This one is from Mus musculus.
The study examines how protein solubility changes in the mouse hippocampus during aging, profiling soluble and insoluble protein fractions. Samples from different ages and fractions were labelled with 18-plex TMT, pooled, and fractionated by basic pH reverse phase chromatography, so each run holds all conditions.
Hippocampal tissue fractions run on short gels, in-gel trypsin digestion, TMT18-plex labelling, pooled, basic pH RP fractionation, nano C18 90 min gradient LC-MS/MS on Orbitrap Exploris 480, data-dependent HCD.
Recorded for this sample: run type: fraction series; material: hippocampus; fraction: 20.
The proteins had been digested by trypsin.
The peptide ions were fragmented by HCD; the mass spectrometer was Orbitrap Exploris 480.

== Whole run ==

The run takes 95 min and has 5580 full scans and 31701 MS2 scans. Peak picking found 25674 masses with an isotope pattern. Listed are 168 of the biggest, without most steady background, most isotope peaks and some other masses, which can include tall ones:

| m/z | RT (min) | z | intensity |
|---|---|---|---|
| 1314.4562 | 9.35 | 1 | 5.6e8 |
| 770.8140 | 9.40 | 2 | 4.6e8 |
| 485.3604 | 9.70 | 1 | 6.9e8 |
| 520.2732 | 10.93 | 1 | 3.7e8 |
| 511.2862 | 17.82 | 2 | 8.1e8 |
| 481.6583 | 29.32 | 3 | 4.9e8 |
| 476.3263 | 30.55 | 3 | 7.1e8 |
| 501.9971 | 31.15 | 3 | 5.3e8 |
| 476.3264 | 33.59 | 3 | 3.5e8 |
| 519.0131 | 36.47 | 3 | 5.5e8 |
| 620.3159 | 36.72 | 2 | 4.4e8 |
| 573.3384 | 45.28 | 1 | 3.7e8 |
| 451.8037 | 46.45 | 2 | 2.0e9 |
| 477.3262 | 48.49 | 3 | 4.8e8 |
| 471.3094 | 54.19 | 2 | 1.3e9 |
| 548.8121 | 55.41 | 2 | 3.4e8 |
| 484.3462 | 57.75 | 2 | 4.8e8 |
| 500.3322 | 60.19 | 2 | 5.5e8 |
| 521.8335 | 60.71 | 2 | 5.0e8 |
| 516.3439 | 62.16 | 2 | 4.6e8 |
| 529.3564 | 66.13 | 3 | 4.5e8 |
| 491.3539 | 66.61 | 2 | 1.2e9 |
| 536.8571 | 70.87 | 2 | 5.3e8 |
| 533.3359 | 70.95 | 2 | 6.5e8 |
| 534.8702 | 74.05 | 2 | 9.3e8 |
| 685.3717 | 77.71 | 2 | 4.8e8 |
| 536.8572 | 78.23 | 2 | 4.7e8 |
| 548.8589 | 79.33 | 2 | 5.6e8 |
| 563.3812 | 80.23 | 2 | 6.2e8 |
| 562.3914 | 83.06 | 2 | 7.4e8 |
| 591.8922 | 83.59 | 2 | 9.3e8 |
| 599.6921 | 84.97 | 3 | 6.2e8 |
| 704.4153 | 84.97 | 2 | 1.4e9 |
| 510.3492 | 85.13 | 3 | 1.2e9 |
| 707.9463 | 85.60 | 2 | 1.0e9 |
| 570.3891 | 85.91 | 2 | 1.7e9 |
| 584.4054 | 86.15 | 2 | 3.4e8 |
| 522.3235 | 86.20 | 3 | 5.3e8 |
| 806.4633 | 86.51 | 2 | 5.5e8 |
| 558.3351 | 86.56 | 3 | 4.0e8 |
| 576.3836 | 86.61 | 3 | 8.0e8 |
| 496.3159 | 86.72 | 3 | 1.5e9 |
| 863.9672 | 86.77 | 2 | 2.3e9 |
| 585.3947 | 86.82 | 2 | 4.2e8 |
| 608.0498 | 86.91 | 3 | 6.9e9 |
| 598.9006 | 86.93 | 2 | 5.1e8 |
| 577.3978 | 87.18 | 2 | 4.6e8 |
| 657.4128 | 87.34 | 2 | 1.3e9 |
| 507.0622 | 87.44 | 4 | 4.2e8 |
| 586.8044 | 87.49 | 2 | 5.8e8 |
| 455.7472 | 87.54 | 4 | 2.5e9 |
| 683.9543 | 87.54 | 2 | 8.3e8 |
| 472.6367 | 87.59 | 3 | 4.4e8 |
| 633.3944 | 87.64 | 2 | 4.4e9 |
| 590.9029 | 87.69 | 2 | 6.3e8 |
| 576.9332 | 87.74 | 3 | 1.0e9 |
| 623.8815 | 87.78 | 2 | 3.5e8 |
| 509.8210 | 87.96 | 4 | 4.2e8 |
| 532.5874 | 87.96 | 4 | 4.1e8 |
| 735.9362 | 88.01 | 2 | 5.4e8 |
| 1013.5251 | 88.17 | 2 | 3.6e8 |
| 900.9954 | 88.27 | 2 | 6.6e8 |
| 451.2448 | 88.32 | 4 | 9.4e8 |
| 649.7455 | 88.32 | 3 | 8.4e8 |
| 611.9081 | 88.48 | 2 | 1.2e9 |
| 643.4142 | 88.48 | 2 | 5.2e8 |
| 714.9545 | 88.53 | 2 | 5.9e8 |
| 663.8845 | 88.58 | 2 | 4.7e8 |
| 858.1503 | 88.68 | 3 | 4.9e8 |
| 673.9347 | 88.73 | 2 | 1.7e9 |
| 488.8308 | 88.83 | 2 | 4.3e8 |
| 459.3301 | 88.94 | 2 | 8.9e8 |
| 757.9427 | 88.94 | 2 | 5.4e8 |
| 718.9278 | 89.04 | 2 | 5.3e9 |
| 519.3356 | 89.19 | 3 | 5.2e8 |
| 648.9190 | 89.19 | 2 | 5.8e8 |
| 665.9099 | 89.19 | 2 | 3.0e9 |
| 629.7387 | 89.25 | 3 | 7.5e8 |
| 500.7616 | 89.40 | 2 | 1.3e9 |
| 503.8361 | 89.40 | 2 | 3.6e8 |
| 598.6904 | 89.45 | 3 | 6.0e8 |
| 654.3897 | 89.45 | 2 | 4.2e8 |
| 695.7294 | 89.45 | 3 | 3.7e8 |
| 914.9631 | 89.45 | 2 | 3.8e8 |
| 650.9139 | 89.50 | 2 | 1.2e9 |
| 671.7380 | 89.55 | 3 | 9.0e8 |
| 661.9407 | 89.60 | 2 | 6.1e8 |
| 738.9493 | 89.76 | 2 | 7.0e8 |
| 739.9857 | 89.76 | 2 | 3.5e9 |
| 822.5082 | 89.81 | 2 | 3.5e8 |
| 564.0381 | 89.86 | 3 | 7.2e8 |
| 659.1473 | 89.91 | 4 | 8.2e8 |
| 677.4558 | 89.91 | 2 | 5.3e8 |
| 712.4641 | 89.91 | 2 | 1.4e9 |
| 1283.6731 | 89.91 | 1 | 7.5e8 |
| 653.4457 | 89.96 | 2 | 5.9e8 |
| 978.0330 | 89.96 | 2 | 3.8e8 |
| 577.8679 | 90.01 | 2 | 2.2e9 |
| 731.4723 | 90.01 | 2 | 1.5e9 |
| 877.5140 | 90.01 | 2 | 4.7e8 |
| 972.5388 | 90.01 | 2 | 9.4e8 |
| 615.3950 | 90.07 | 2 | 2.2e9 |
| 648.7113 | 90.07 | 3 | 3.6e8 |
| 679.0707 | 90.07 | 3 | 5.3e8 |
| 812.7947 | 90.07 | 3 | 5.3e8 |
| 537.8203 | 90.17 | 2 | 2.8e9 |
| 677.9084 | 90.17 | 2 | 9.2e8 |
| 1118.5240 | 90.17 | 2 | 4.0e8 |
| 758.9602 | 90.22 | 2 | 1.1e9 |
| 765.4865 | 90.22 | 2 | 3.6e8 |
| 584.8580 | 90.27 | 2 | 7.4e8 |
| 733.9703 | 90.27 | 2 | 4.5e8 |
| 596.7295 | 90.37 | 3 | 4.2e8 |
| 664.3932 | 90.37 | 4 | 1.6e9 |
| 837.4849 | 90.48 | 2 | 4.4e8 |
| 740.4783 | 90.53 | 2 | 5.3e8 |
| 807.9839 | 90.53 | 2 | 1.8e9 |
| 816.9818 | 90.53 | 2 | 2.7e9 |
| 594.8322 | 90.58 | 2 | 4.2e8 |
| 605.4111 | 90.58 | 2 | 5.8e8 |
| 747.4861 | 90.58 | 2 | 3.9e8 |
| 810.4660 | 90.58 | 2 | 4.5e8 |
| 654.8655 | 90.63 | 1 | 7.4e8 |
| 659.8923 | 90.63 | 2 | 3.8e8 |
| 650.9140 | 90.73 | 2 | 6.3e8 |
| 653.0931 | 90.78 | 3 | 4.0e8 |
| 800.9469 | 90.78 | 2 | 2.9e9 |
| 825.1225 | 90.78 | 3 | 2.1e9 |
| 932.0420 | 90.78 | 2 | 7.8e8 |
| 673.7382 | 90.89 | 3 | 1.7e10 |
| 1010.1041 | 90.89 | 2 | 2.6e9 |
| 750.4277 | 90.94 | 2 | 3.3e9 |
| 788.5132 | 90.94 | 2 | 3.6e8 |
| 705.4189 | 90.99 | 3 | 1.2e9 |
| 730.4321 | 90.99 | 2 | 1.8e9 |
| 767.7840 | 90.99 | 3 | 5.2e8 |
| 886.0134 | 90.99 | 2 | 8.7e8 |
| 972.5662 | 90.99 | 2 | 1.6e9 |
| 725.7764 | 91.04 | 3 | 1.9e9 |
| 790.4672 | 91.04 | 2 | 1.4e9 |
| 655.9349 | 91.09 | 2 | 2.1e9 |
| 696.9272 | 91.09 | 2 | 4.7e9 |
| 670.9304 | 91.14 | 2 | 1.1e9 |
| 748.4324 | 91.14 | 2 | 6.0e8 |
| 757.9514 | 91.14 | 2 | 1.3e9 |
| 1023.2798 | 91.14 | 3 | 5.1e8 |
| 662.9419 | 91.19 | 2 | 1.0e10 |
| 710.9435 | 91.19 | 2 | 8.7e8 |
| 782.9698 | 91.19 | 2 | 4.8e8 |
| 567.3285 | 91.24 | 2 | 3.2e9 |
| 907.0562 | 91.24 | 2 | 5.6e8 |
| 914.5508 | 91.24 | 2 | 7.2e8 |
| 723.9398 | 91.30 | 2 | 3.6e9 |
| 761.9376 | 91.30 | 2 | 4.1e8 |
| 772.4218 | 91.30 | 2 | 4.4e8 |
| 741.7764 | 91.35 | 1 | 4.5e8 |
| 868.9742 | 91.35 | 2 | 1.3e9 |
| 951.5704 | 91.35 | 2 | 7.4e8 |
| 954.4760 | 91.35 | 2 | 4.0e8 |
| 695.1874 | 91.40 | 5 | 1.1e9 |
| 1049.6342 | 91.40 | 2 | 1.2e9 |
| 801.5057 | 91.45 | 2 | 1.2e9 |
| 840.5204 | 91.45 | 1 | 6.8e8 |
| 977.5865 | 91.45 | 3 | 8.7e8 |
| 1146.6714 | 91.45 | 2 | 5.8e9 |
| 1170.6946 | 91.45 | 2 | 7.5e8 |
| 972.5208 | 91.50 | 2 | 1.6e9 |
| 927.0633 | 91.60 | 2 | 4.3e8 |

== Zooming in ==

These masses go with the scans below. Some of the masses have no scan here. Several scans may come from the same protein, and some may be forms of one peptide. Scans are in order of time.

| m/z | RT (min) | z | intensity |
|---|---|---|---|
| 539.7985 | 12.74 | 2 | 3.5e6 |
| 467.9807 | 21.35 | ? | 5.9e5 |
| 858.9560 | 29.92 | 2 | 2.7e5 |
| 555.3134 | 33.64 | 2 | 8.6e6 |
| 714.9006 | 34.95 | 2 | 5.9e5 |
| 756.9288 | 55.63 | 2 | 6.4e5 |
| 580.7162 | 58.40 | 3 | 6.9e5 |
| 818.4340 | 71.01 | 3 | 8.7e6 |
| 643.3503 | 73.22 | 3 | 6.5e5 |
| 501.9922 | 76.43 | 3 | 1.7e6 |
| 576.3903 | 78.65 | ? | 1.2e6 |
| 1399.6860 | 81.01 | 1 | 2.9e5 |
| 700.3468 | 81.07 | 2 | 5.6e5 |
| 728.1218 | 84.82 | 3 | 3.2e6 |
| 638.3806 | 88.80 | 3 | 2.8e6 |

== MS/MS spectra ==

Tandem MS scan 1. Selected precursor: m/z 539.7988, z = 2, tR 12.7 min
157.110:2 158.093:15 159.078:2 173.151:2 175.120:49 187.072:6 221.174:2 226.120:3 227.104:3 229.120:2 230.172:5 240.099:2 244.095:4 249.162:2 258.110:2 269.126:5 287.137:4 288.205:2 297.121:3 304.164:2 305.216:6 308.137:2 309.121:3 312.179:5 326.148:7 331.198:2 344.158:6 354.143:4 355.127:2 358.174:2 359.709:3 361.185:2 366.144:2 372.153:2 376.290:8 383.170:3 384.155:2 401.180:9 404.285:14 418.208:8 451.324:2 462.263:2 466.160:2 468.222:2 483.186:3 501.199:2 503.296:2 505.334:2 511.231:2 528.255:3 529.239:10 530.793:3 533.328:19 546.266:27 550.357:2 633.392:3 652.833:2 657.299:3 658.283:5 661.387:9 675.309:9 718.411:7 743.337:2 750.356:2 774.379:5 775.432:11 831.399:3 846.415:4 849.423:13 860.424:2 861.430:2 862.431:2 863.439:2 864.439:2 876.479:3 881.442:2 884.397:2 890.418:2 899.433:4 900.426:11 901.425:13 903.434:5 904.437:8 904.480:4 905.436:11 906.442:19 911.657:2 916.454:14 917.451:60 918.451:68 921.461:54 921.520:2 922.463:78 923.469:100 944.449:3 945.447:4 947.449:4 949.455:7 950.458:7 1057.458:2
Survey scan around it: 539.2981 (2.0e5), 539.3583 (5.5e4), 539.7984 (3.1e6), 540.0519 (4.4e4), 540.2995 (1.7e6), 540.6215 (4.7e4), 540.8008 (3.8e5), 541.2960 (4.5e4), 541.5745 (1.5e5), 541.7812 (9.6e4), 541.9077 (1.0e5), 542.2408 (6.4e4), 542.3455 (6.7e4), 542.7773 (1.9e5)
Peptide matches:
  (tmtpro)-VEQGGER [secure]
Fragment ions: y1-H2O = 157.110, y1-NH3 = 158.093, y1 = 175.120, int GGE = 244.095, y2-NH3 = 287.137, y2 = 304.164, intact tag = 305.216, y3-NH3 = 344.158, y3 = 361.185, int EQGG = 372.153, a1 = 376.290, y4-NH3 = 401.180, b1 = 404.285, y4 = 418.208, a2 = 505.334, y5-H2O = 528.255, y5-NH3 = 529.239, precursor-H2O^2 = 530.793, b2 = 533.328, y5 = 546.266, a3 = 633.392, y6-H2O = 657.299, y6-NH3 = 658.283, b3 = 661.387, y6 = 675.309, b4 = 718.411, b5 = 775.432, a6 = 876.479, b6 = 904.480

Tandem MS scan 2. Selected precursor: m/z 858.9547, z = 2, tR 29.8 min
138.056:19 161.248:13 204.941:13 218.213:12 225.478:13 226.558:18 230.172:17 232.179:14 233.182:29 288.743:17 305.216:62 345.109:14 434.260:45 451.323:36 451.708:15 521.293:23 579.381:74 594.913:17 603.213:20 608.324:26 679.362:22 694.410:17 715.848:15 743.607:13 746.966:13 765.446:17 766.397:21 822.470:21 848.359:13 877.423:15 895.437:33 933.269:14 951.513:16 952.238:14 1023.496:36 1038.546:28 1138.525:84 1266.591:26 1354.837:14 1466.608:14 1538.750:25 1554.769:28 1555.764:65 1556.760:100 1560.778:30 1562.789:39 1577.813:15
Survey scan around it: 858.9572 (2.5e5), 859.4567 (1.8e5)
Peptide matches:
  (tmtpro)-ESSASEGADQK(tmtpro) [secure]
Fragment ions: intact tag = 305.216, b1 = 434.260, y1 = 451.323, b2 = 521.293, y2 = 579.381, b3 = 608.324, b4 = 679.362, y3 = 694.410, y4 = 765.446, b5 = 766.397, y5 = 822.470, b6-H2O = 877.423, b6 = 895.437, y6 = 951.513, b8 = 1023.496, y7 = 1038.546, b9 = 1138.525, b10 = 1266.591

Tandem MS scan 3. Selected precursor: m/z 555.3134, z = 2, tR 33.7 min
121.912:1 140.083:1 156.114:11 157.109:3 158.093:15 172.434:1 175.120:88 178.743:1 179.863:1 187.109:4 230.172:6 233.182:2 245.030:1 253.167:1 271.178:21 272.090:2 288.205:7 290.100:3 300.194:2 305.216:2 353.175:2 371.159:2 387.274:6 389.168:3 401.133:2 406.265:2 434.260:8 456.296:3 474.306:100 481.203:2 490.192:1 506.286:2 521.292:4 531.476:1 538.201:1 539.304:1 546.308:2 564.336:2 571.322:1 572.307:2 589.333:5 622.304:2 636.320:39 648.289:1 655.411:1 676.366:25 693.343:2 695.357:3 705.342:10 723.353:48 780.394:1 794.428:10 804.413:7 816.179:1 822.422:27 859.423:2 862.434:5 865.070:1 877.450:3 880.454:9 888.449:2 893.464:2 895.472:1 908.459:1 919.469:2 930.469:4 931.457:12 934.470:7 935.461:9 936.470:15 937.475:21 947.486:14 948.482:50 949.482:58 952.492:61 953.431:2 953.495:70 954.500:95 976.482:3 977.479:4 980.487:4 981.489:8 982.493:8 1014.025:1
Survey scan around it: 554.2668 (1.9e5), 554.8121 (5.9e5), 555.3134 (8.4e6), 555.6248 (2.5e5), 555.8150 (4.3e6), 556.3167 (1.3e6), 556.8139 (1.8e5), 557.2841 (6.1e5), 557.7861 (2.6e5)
Peptide matches:
  (tmtpro)-ESDSVLR [secure]
Fragment ions: y1-H2O = 157.109, y1-NH3 = 158.093, y1 = 175.120, int SV = 187.109, y2-NH3 = 271.178, int SDS-H2O = 272.090, y2 = 288.205, int SDS = 290.100, int SVL = 300.194, intact tag = 305.216, y3 = 387.274, int SDSV = 389.168, a1 = 406.265, b1 = 434.260, y4-H2O = 456.296, y4 = 474.306, b2 = 521.292, precursor-H2O^2 = 546.308, y5-H2O = 571.322, y5-NH3 = 572.307, y5 = 589.333, b3 = 636.320, y6 = 676.366, a4 = 695.357, b4-H2O = 705.342, b4 = 723.353, a5 = 794.428, b5-H2O = 804.413, b5 = 822.422

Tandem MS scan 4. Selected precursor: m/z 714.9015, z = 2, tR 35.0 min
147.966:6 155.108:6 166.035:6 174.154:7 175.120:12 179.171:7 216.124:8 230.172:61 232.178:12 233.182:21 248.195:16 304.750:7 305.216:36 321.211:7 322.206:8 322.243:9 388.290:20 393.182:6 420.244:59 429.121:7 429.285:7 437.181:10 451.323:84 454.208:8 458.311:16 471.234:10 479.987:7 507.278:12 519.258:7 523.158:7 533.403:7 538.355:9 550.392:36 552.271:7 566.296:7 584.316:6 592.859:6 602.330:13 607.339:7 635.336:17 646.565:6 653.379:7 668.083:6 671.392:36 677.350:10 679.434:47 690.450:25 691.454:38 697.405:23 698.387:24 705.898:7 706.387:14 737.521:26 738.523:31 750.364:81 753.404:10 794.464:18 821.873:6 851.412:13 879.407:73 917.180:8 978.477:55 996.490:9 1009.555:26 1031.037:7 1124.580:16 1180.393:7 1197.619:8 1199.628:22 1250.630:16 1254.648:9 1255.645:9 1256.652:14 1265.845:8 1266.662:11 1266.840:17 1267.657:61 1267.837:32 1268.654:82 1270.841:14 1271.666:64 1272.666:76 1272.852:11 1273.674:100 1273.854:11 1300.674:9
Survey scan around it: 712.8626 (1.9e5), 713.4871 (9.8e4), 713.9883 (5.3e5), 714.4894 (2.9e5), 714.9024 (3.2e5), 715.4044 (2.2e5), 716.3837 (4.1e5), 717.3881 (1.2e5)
Peptide matches:
  (tmtpro)-DSQDEVK(tmtpro) [secure]
Fragment ions: intact tag = 305.216, b1 = 420.244, y1 = 451.323, b2 = 507.278, y2 = 550.392, a3 = 607.339, b3 = 635.336, y3 = 679.434, precursor-H2O^2 = 705.898, precursor-NH3^2 = 706.387, b4 = 750.364, y4 = 794.464, a5 = 851.412, b5 = 879.407, b6 = 978.477, y6 = 1009.555

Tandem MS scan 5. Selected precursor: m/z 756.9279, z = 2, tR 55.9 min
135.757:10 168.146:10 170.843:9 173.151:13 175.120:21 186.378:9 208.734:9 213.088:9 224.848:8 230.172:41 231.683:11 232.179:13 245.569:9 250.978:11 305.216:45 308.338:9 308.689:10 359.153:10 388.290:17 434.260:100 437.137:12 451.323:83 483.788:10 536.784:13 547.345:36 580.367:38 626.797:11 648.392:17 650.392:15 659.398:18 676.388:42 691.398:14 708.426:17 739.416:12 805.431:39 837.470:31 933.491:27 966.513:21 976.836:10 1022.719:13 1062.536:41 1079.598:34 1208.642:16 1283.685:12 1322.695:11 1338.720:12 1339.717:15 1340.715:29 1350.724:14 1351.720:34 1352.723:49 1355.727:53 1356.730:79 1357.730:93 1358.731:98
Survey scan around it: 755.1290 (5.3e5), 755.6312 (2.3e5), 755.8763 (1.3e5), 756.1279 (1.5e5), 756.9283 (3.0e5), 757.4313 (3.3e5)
Peptide matches:
  (tmtpro)-EIEEQEK(tmtpro) [uncertain]
  (tmtpro)-ELEEQEK(tmtpro) [outside chance]
Mass alone cannot separate the I and L versions.
Fragment ions, assuming the first: intact tag = 305.216, b1 = 434.260, y1 = 451.323, b2 = 547.345, y2 = 580.367, a3 = 648.392, b3 = 676.388, y3-NH3 = 691.398, y3 = 708.426, b4 = 805.431, y4 = 837.470, b5 = 933.491, y5 = 966.513, b6 = 1062.536, y6 = 1079.598

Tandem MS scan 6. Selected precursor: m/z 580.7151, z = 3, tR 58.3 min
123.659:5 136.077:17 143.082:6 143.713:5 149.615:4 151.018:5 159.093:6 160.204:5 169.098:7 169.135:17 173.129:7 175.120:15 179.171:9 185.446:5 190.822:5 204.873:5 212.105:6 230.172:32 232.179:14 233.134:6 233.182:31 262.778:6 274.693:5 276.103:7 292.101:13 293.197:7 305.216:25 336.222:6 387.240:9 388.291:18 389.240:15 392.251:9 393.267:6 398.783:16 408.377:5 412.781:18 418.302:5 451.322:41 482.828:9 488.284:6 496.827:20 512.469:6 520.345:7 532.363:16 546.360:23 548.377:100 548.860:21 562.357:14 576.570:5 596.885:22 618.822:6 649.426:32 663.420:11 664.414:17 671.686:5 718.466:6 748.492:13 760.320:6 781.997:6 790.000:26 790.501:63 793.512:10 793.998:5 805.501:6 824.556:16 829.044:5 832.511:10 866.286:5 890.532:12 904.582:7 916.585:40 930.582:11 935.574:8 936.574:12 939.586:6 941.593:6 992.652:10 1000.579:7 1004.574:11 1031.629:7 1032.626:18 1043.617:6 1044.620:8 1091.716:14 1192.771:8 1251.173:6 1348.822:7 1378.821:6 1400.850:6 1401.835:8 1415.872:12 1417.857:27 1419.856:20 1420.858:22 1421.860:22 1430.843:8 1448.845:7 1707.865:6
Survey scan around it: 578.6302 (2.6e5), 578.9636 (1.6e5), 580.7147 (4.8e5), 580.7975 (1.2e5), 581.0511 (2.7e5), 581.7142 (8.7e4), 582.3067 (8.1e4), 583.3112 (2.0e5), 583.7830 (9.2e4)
Peptide matches:
  (tmtpro)-K(tmtpro)LNVEPK(tmtpro) [probable]
Fragment ions: y2^2 = 274.693, intact tag = 305.216, y1 = 451.322, b3^2 = 482.828, b4^2 = 532.363, y2 = 548.377, b5^2 = 596.885, y5 = 890.532, b5 = 1192.771

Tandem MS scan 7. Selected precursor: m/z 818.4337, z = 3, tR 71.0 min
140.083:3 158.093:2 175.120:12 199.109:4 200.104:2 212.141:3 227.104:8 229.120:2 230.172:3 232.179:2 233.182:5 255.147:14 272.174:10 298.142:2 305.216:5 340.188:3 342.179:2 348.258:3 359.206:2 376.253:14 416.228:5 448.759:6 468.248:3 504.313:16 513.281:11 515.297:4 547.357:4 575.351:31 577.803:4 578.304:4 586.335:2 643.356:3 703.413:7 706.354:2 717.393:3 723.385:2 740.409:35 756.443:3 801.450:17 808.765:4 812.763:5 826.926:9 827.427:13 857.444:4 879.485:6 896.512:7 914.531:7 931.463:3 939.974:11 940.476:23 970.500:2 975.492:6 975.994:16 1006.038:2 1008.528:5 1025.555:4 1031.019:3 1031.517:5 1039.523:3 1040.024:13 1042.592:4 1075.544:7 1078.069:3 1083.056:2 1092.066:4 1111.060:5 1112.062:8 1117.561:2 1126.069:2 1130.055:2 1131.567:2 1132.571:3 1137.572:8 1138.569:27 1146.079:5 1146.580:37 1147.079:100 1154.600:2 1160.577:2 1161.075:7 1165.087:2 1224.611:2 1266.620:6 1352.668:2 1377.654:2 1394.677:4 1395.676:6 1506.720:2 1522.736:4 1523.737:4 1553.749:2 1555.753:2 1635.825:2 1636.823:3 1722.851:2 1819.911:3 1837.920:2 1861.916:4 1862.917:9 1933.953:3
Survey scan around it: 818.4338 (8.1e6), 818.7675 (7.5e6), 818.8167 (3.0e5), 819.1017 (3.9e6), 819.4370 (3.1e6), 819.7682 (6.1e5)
Peptide matches:
  (tmtpro)-AQAPELQQEEERPGAVGSPR [secure]
Fragment ions: y1-NH3 = 158.093, y1 = 175.120, int PE-CO = 199.109, y4-NH3^2 = 200.104, int PE = 227.104, y2-NH3 = 255.147, y2 = 272.174, int APE = 298.142, intact tag = 305.216, int PEL = 340.188, y3-NH3 = 342.179, a1 = 348.258, y3 = 359.206, b1 = 376.253, y4 = 416.228, y9^2 = 448.759, int PELQ = 468.248, b2 = 504.313, y10^2 = 513.281, y5 = 515.297, a3 = 547.357, b3 = 575.351, y11^2 = 577.803, y11^2 iso1 = 578.304, y6 = 586.335, y7 = 643.356, y13^2 = 706.354, y8-NH3 = 723.385, y8 = 740.409, b5 = 801.450, precursor-NH3^3 = 812.763, y15^2 = 826.926, y15^2 iso1 = 827.427, b12^2 = 857.444, y9-NH3 = 879.485, y9 = 896.512, b6 = 914.531, y17-NH3^2 = 931.463, y17^2 = 939.974, y17^2 iso1 = 940.476, y18^2 = 975.492, y10-NH3 = 1008.528, y10 = 1025.555, y19-NH3^2 = 1031.019, y19-NH3^2 iso1 = 1031.517, y19^2 = 1039.523, b7 = 1042.592, b18-NH3^2 = 1083.056, b19-NH3^2 = 1131.567, y11-NH3 = 1137.572, y11 = 1154.600, y12-NH3 = 1266.620, y13-NH3 = 1394.677, y13-NH3 iso1 = 1395.676, y14-NH3 = 1522.736, y14-NH3 iso1 = 1523.737, y15-NH3 = 1635.825, y15-NH3 iso1 = 1636.823, y17-NH3 = 1861.916

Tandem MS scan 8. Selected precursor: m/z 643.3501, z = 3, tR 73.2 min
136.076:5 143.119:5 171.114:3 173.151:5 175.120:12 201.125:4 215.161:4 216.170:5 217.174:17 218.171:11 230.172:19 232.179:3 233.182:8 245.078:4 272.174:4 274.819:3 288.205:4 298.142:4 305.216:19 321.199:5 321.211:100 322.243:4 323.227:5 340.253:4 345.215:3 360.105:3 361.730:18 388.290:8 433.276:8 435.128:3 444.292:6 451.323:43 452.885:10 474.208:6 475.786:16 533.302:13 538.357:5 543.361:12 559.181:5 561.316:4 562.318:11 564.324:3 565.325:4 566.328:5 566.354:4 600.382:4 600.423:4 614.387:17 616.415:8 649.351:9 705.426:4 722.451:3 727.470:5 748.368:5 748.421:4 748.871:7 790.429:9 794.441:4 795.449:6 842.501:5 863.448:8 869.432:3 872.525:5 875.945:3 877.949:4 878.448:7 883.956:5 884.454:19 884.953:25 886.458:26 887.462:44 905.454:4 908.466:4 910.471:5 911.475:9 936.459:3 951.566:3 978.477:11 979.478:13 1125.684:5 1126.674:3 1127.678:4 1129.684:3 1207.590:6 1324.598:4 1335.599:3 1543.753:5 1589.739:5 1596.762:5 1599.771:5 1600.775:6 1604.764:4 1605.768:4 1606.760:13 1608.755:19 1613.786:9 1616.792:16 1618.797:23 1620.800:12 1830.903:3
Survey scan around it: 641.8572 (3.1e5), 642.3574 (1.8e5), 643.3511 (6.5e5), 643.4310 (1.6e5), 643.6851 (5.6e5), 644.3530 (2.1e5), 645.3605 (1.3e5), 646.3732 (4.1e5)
Peptide matches:
  (tmtpro)-QESVDDLDRDK(tmtpro) [secure]
Fragment ions: intact tag = 305.216, y3^2 = 361.730, b1 = 433.276, y1 = 451.323, y5^2 = 475.786, y6^2 = 533.302, b2 = 562.318, y2 = 566.354, b3 = 649.351, y3-NH3 = 705.426, y3 = 722.451, b4 = 748.421, b5 = 863.448, b6 = 978.477, b6 iso1 = 979.478

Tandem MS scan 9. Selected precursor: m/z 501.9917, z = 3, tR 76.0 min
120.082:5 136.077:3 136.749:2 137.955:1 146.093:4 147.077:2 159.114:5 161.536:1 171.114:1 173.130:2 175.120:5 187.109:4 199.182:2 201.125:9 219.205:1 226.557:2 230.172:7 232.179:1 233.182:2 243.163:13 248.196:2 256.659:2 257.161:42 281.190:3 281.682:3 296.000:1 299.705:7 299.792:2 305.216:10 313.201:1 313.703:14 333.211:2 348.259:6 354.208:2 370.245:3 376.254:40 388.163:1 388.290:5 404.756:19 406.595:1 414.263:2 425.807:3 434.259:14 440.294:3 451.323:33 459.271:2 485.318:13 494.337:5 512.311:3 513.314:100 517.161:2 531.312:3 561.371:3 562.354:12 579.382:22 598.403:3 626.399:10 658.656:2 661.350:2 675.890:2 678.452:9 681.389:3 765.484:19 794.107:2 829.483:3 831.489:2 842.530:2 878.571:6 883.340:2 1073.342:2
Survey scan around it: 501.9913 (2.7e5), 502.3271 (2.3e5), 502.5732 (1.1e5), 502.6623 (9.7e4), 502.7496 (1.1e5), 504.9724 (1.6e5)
Peptide matches:
  (tmtpro)-AHILSVQK(tmtpro) [secure]
Fragment ions: int SV-CO = 159.114, int LS-CO = 173.130, int SV = 187.109, int LS = 201.125, b2^2 = 257.161, y2-NH3^2 = 281.682, intact tag = 305.216, b3^2 = 313.703, a1 = 348.259, b4^2 = 370.245, b1 = 376.254, b5-H2O^2 = 404.756, y1 = 451.323, a2 = 485.318, b2 = 513.314, y2-H2O = 561.371, y2-NH3 = 562.354, y2 = 579.382, a3 = 598.403, b3 = 626.399, y3 = 678.452, y4 = 765.484, y5 = 878.571

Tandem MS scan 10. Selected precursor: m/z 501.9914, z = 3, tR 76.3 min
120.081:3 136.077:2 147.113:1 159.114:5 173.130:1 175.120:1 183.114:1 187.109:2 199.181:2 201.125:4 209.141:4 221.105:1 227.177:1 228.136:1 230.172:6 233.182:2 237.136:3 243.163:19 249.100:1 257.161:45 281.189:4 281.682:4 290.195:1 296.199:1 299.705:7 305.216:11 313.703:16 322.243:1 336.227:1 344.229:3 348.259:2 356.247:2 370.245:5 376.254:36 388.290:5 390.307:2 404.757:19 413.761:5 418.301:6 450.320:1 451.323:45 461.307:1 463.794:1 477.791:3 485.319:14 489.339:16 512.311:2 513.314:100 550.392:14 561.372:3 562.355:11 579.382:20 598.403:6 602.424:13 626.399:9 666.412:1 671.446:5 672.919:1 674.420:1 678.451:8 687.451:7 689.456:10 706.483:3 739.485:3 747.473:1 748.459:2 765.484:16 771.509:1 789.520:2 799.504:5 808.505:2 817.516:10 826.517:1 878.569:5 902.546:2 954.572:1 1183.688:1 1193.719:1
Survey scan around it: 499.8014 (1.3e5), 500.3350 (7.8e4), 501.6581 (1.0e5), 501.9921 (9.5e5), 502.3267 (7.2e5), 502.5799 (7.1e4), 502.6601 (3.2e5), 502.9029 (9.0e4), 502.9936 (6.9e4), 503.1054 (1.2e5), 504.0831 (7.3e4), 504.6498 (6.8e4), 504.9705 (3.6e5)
Same precursor as scan 9 and at about the same time. Recurring here: scan 9's b3, b3^2, b4^2, y1, y2, y3, y4 and y5.
Peptide matches:
  (tmtpro)-AHILSVQK(tmtpro) [secure]
Fragment ions: int SV-CO = 159.114, int LS-CO = 173.130, int LS-H2O = 183.114, int SV = 187.109, int IL-CO = 199.181, int LS = 201.125, int IL = 227.177, int VQ = 228.136, b2^2 = 257.161, y2-NH3^2 = 281.682, y2^2 = 290.195, intact tag = 305.216, b3^2 = 313.703, a1 = 348.259, b4^2 = 370.245, b1 = 376.254, b5-H2O^2 = 404.757, b5^2 = 413.761, y1 = 451.323, a2 = 485.319, b2 = 513.314, y2-H2O = 561.372, y2-NH3 = 562.355, y2 = 579.382, a3 = 598.403, b3 = 626.399, y3 = 678.451, b4 = 739.485, y4-H2O = 747.473, y4-NH3 = 748.459, y4 = 765.484, b5-H2O = 808.505, b5 = 826.517, y5 = 878.569
Probably mixed in: (tmtpro)-LALSQHVK(tmtpro) (3+), giving b2 = 489.339, y2 = 550.392, b3 = 602.424, y3 = 687.451, b4 = 689.456, b5 = 817.516, y5 = 902.546, b6 = 954.572

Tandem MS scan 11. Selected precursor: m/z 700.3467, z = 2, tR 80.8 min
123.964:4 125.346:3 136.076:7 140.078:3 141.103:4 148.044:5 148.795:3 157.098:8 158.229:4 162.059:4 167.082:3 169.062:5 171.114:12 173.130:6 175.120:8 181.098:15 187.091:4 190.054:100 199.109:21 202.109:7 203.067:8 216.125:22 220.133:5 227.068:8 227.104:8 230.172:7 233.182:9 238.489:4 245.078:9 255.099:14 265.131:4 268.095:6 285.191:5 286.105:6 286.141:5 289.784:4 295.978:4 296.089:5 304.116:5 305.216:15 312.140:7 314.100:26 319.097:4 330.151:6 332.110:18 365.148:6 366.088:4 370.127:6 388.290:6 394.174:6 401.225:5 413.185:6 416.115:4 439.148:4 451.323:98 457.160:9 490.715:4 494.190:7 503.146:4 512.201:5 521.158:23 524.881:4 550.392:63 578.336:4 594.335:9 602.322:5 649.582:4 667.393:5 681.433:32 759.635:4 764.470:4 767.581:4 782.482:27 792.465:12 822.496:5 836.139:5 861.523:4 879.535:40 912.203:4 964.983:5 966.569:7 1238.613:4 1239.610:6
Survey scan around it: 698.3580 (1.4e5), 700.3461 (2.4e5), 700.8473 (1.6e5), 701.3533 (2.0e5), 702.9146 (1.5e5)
Peptide matches:
  (ac)-M(ox)EDSPTMVK(tmtpro) [secure]
Fragment ions: a1 = 162.059, int PT-CO = 171.114, int PT-H2O = 181.098, b1 = 190.054, int PT = 199.109, int DS = 203.067, int ED-H2O = 227.068, int ED = 245.078, b2-CH4SO = 255.099, int SPT = 286.141, intact tag = 305.216, int PTM-H2O = 312.140, int EDS-H2O = 314.100, b2 = 319.097, int PTM = 330.151, int EDS = 332.110, b3-CH4SO = 370.127, b3-H2O = 416.115, y1 = 451.323, b4-CH4SO = 457.160, b4-H2O = 503.146, b4 = 521.158, y2 = 550.392, y3 = 681.433, y4-H2O = 764.470, y4 = 782.482, y5-H2O = 861.523, y5 = 879.535, y6 = 966.569

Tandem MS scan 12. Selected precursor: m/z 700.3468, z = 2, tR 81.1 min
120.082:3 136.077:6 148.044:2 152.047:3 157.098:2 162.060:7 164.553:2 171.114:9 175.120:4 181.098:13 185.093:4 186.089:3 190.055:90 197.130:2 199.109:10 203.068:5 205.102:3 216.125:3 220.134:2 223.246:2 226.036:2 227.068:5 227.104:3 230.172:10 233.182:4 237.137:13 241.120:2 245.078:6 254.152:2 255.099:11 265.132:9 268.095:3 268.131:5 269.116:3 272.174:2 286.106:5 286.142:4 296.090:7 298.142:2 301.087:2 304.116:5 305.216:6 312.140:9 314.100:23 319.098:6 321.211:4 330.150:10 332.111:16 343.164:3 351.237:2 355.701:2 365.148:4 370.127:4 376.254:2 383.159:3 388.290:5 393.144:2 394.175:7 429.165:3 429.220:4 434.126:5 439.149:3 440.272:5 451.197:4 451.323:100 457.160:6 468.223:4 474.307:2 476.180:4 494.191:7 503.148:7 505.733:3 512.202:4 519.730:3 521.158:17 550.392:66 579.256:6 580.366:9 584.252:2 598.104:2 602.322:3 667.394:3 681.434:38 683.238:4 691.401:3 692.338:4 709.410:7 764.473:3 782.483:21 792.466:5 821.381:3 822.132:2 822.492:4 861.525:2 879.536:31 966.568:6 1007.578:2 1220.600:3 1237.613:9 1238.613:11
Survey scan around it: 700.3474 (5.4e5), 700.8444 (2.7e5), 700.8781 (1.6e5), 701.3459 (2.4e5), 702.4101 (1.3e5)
Same precursor as scan 11 and at about the same time. The peaks in common include scan 11's b2, b4, y1, y2, y3, y4, y5 and y6.
Peptide matches:
  (ac)-M(ox)EDSPTMVK(tmtpro) [secure]
Fragment ions: int SP-CO = 157.098, a1 = 162.060, int PT-CO = 171.114, int PT-H2O = 181.098, int SP = 185.093, b1 = 190.055, int PT = 199.109, int DS = 203.068, int ED-H2O = 227.068, int ED = 245.078, b2-CH4SO = 255.099, int SPT-H2O = 268.131, int SPT = 286.142, b2-H2O = 301.087, intact tag = 305.216, int PTM-H2O = 312.140, int EDS-H2O = 314.100, b2 = 319.098, int PTM = 330.150, int EDS = 332.111, b3-CH4SO = 370.127, int EDSP = 429.165, int PTMV = 429.220, b3 = 434.126, y5^2 = 440.272, y1 = 451.323, b4-CH4SO = 457.160, b4-H2O = 503.148, b4 = 521.158, y2 = 550.392, y3 = 681.434, y4-H2O = 764.473, y4 = 782.483, y5-H2O = 861.525, y5 = 879.536, y6 = 966.568

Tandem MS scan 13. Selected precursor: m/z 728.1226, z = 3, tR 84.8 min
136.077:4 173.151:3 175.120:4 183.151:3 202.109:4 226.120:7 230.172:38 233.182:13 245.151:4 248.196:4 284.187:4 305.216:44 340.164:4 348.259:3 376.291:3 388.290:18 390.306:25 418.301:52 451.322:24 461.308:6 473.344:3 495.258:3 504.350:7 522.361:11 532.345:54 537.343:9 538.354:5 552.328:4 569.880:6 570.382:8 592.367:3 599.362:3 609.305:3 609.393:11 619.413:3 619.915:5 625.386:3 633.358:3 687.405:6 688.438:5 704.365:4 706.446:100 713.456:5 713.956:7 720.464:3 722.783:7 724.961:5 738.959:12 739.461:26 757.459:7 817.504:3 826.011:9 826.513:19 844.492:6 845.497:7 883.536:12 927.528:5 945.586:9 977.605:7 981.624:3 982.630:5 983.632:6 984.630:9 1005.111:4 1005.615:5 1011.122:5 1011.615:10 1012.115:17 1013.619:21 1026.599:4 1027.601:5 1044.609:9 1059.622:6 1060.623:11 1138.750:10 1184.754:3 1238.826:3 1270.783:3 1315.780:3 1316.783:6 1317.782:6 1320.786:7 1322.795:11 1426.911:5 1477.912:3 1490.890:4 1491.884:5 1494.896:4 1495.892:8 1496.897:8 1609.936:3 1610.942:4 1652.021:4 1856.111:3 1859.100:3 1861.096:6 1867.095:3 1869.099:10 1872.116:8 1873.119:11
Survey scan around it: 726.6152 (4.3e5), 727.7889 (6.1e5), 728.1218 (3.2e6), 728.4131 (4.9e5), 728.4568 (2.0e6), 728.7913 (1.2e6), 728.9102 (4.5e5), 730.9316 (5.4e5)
Peptide matches:
  (tmtpro)-INPQSTVK(tmtpro)PSAK(tmtpro) [secure]
Fragment ions: intact tag = 305.216, int NPQ = 340.164, a1 = 390.306, b1 = 418.301, y1 = 451.322, a2 = 504.350, y2 = 522.361, b2 = 532.345, y5^2 = 569.880, y5^2 iso1 = 570.382, y3-NH3 = 592.367, y3 = 609.393, y6^2 = 619.413, y4-H2O = 688.438, y4 = 706.446, y8^2 = 713.456, y8^2 iso1 = 713.956, int STVK(tmtpro) = 720.464, b8^2 = 738.959, b4 = 757.459, y10-NH3^2 = 817.504, y10^2 = 826.011, b5 = 844.492, b6-H2O = 927.528, b7-H2O = 1026.599, b7-H2O iso1 = 1027.601, b7 = 1044.609, y5 = 1138.750

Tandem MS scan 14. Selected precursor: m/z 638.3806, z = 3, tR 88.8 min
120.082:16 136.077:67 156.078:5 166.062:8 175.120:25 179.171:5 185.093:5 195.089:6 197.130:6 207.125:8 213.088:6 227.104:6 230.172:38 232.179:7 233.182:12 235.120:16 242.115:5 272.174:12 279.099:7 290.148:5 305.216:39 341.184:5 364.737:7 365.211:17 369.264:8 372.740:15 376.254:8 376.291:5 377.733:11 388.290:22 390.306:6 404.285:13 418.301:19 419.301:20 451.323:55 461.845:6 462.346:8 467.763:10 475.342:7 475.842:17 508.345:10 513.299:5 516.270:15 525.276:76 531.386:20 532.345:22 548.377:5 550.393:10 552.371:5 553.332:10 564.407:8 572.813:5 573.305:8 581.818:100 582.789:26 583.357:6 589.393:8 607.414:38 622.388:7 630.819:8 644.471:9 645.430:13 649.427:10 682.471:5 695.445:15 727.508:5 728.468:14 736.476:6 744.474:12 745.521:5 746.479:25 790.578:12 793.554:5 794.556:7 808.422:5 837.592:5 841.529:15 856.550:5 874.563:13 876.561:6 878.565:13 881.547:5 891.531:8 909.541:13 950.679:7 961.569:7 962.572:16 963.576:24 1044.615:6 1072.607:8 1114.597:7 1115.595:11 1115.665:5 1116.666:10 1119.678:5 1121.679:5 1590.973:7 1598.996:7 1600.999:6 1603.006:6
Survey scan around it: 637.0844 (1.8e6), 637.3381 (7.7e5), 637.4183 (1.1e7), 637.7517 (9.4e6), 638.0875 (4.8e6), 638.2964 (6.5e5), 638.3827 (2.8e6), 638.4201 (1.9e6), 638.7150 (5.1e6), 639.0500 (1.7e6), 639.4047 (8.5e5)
Peptide matches:
  (tmtpro)-VQLTYYPHGVK(tmtpro) [secure]
Fragment ions: imm. Y = 136.077, intact tag = 305.216, y4^2 = 372.740, a1 = 376.291, b1 = 404.285, y1 = 451.323, b2 = 532.345, y2 = 550.393, y3 = 607.414, b3 = 645.430, b4-H2O = 728.468, y4 = 744.474, b4 = 746.479, y5 = 841.529, a5 = 881.547, b5-H2O = 891.531, b5 = 909.541, a6 = 1044.615, b6 = 1072.607

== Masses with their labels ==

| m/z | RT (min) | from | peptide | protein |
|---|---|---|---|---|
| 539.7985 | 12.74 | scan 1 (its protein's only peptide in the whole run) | (tmtpro)-VEQGGER | Slc4a4 (rests on one peptide) |
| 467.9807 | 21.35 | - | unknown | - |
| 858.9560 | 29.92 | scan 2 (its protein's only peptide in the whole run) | (tmtpro)-ESSASEGADQK(tmtpro) | Safb (or a close relative) (rests on one peptide) |
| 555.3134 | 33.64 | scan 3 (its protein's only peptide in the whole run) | (tmtpro)-ESDSVLR | Got1 (rests on one peptide) |
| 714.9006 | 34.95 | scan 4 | (tmtpro)-DSQDEVK(tmtpro) | Mast4 |
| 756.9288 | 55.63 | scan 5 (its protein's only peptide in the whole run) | (tmtpro)-EIEEQEK(tmtpro) (I or L uncertain) | Ccp110 (or a close relative) (rests on one peptide) |
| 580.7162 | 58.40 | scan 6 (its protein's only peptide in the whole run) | (tmtpro)-K(tmtpro)LNVEPK(tmtpro) | Caprin2 (rests on one peptide) |
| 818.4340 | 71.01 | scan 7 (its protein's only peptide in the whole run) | (tmtpro)-AQAPELQQEEERPGAVGSPR | Iqsec3 (rests on one peptide) |
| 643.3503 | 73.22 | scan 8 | (tmtpro)-QESVDDLDRDK(tmtpro) | Mast4 |
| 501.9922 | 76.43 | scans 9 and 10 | (tmtpro)-AHILSVQK(tmtpro) | Inpp5b |
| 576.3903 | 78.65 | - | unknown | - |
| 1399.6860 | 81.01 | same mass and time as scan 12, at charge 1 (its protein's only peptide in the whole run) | (ac)-M(ox)EDSPTMVK(tmtpro) | Slc14a1 (rests on one peptide) |
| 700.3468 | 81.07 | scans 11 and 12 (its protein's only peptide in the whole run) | (ac)-M(ox)EDSPTMVK(tmtpro) | Slc14a1 (rests on one peptide) |
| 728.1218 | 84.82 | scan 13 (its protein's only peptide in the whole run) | (tmtpro)-INPQSTVK(tmtpro)PSAK(tmtpro) | Cops7a (rests on one peptide) |
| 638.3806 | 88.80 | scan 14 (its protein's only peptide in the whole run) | (tmtpro)-VQLTYYPHGVK(tmtpro) | Ppip5k1 (rests on one peptide) |

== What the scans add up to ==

- Scans 4 and 8: 2 peptides of Microtubule-associated serine/threonine-protein kinase 4 (Mast4, Q811L6). These scans cover residues 1519-1529 and 2040-2046 of its 2618 residues.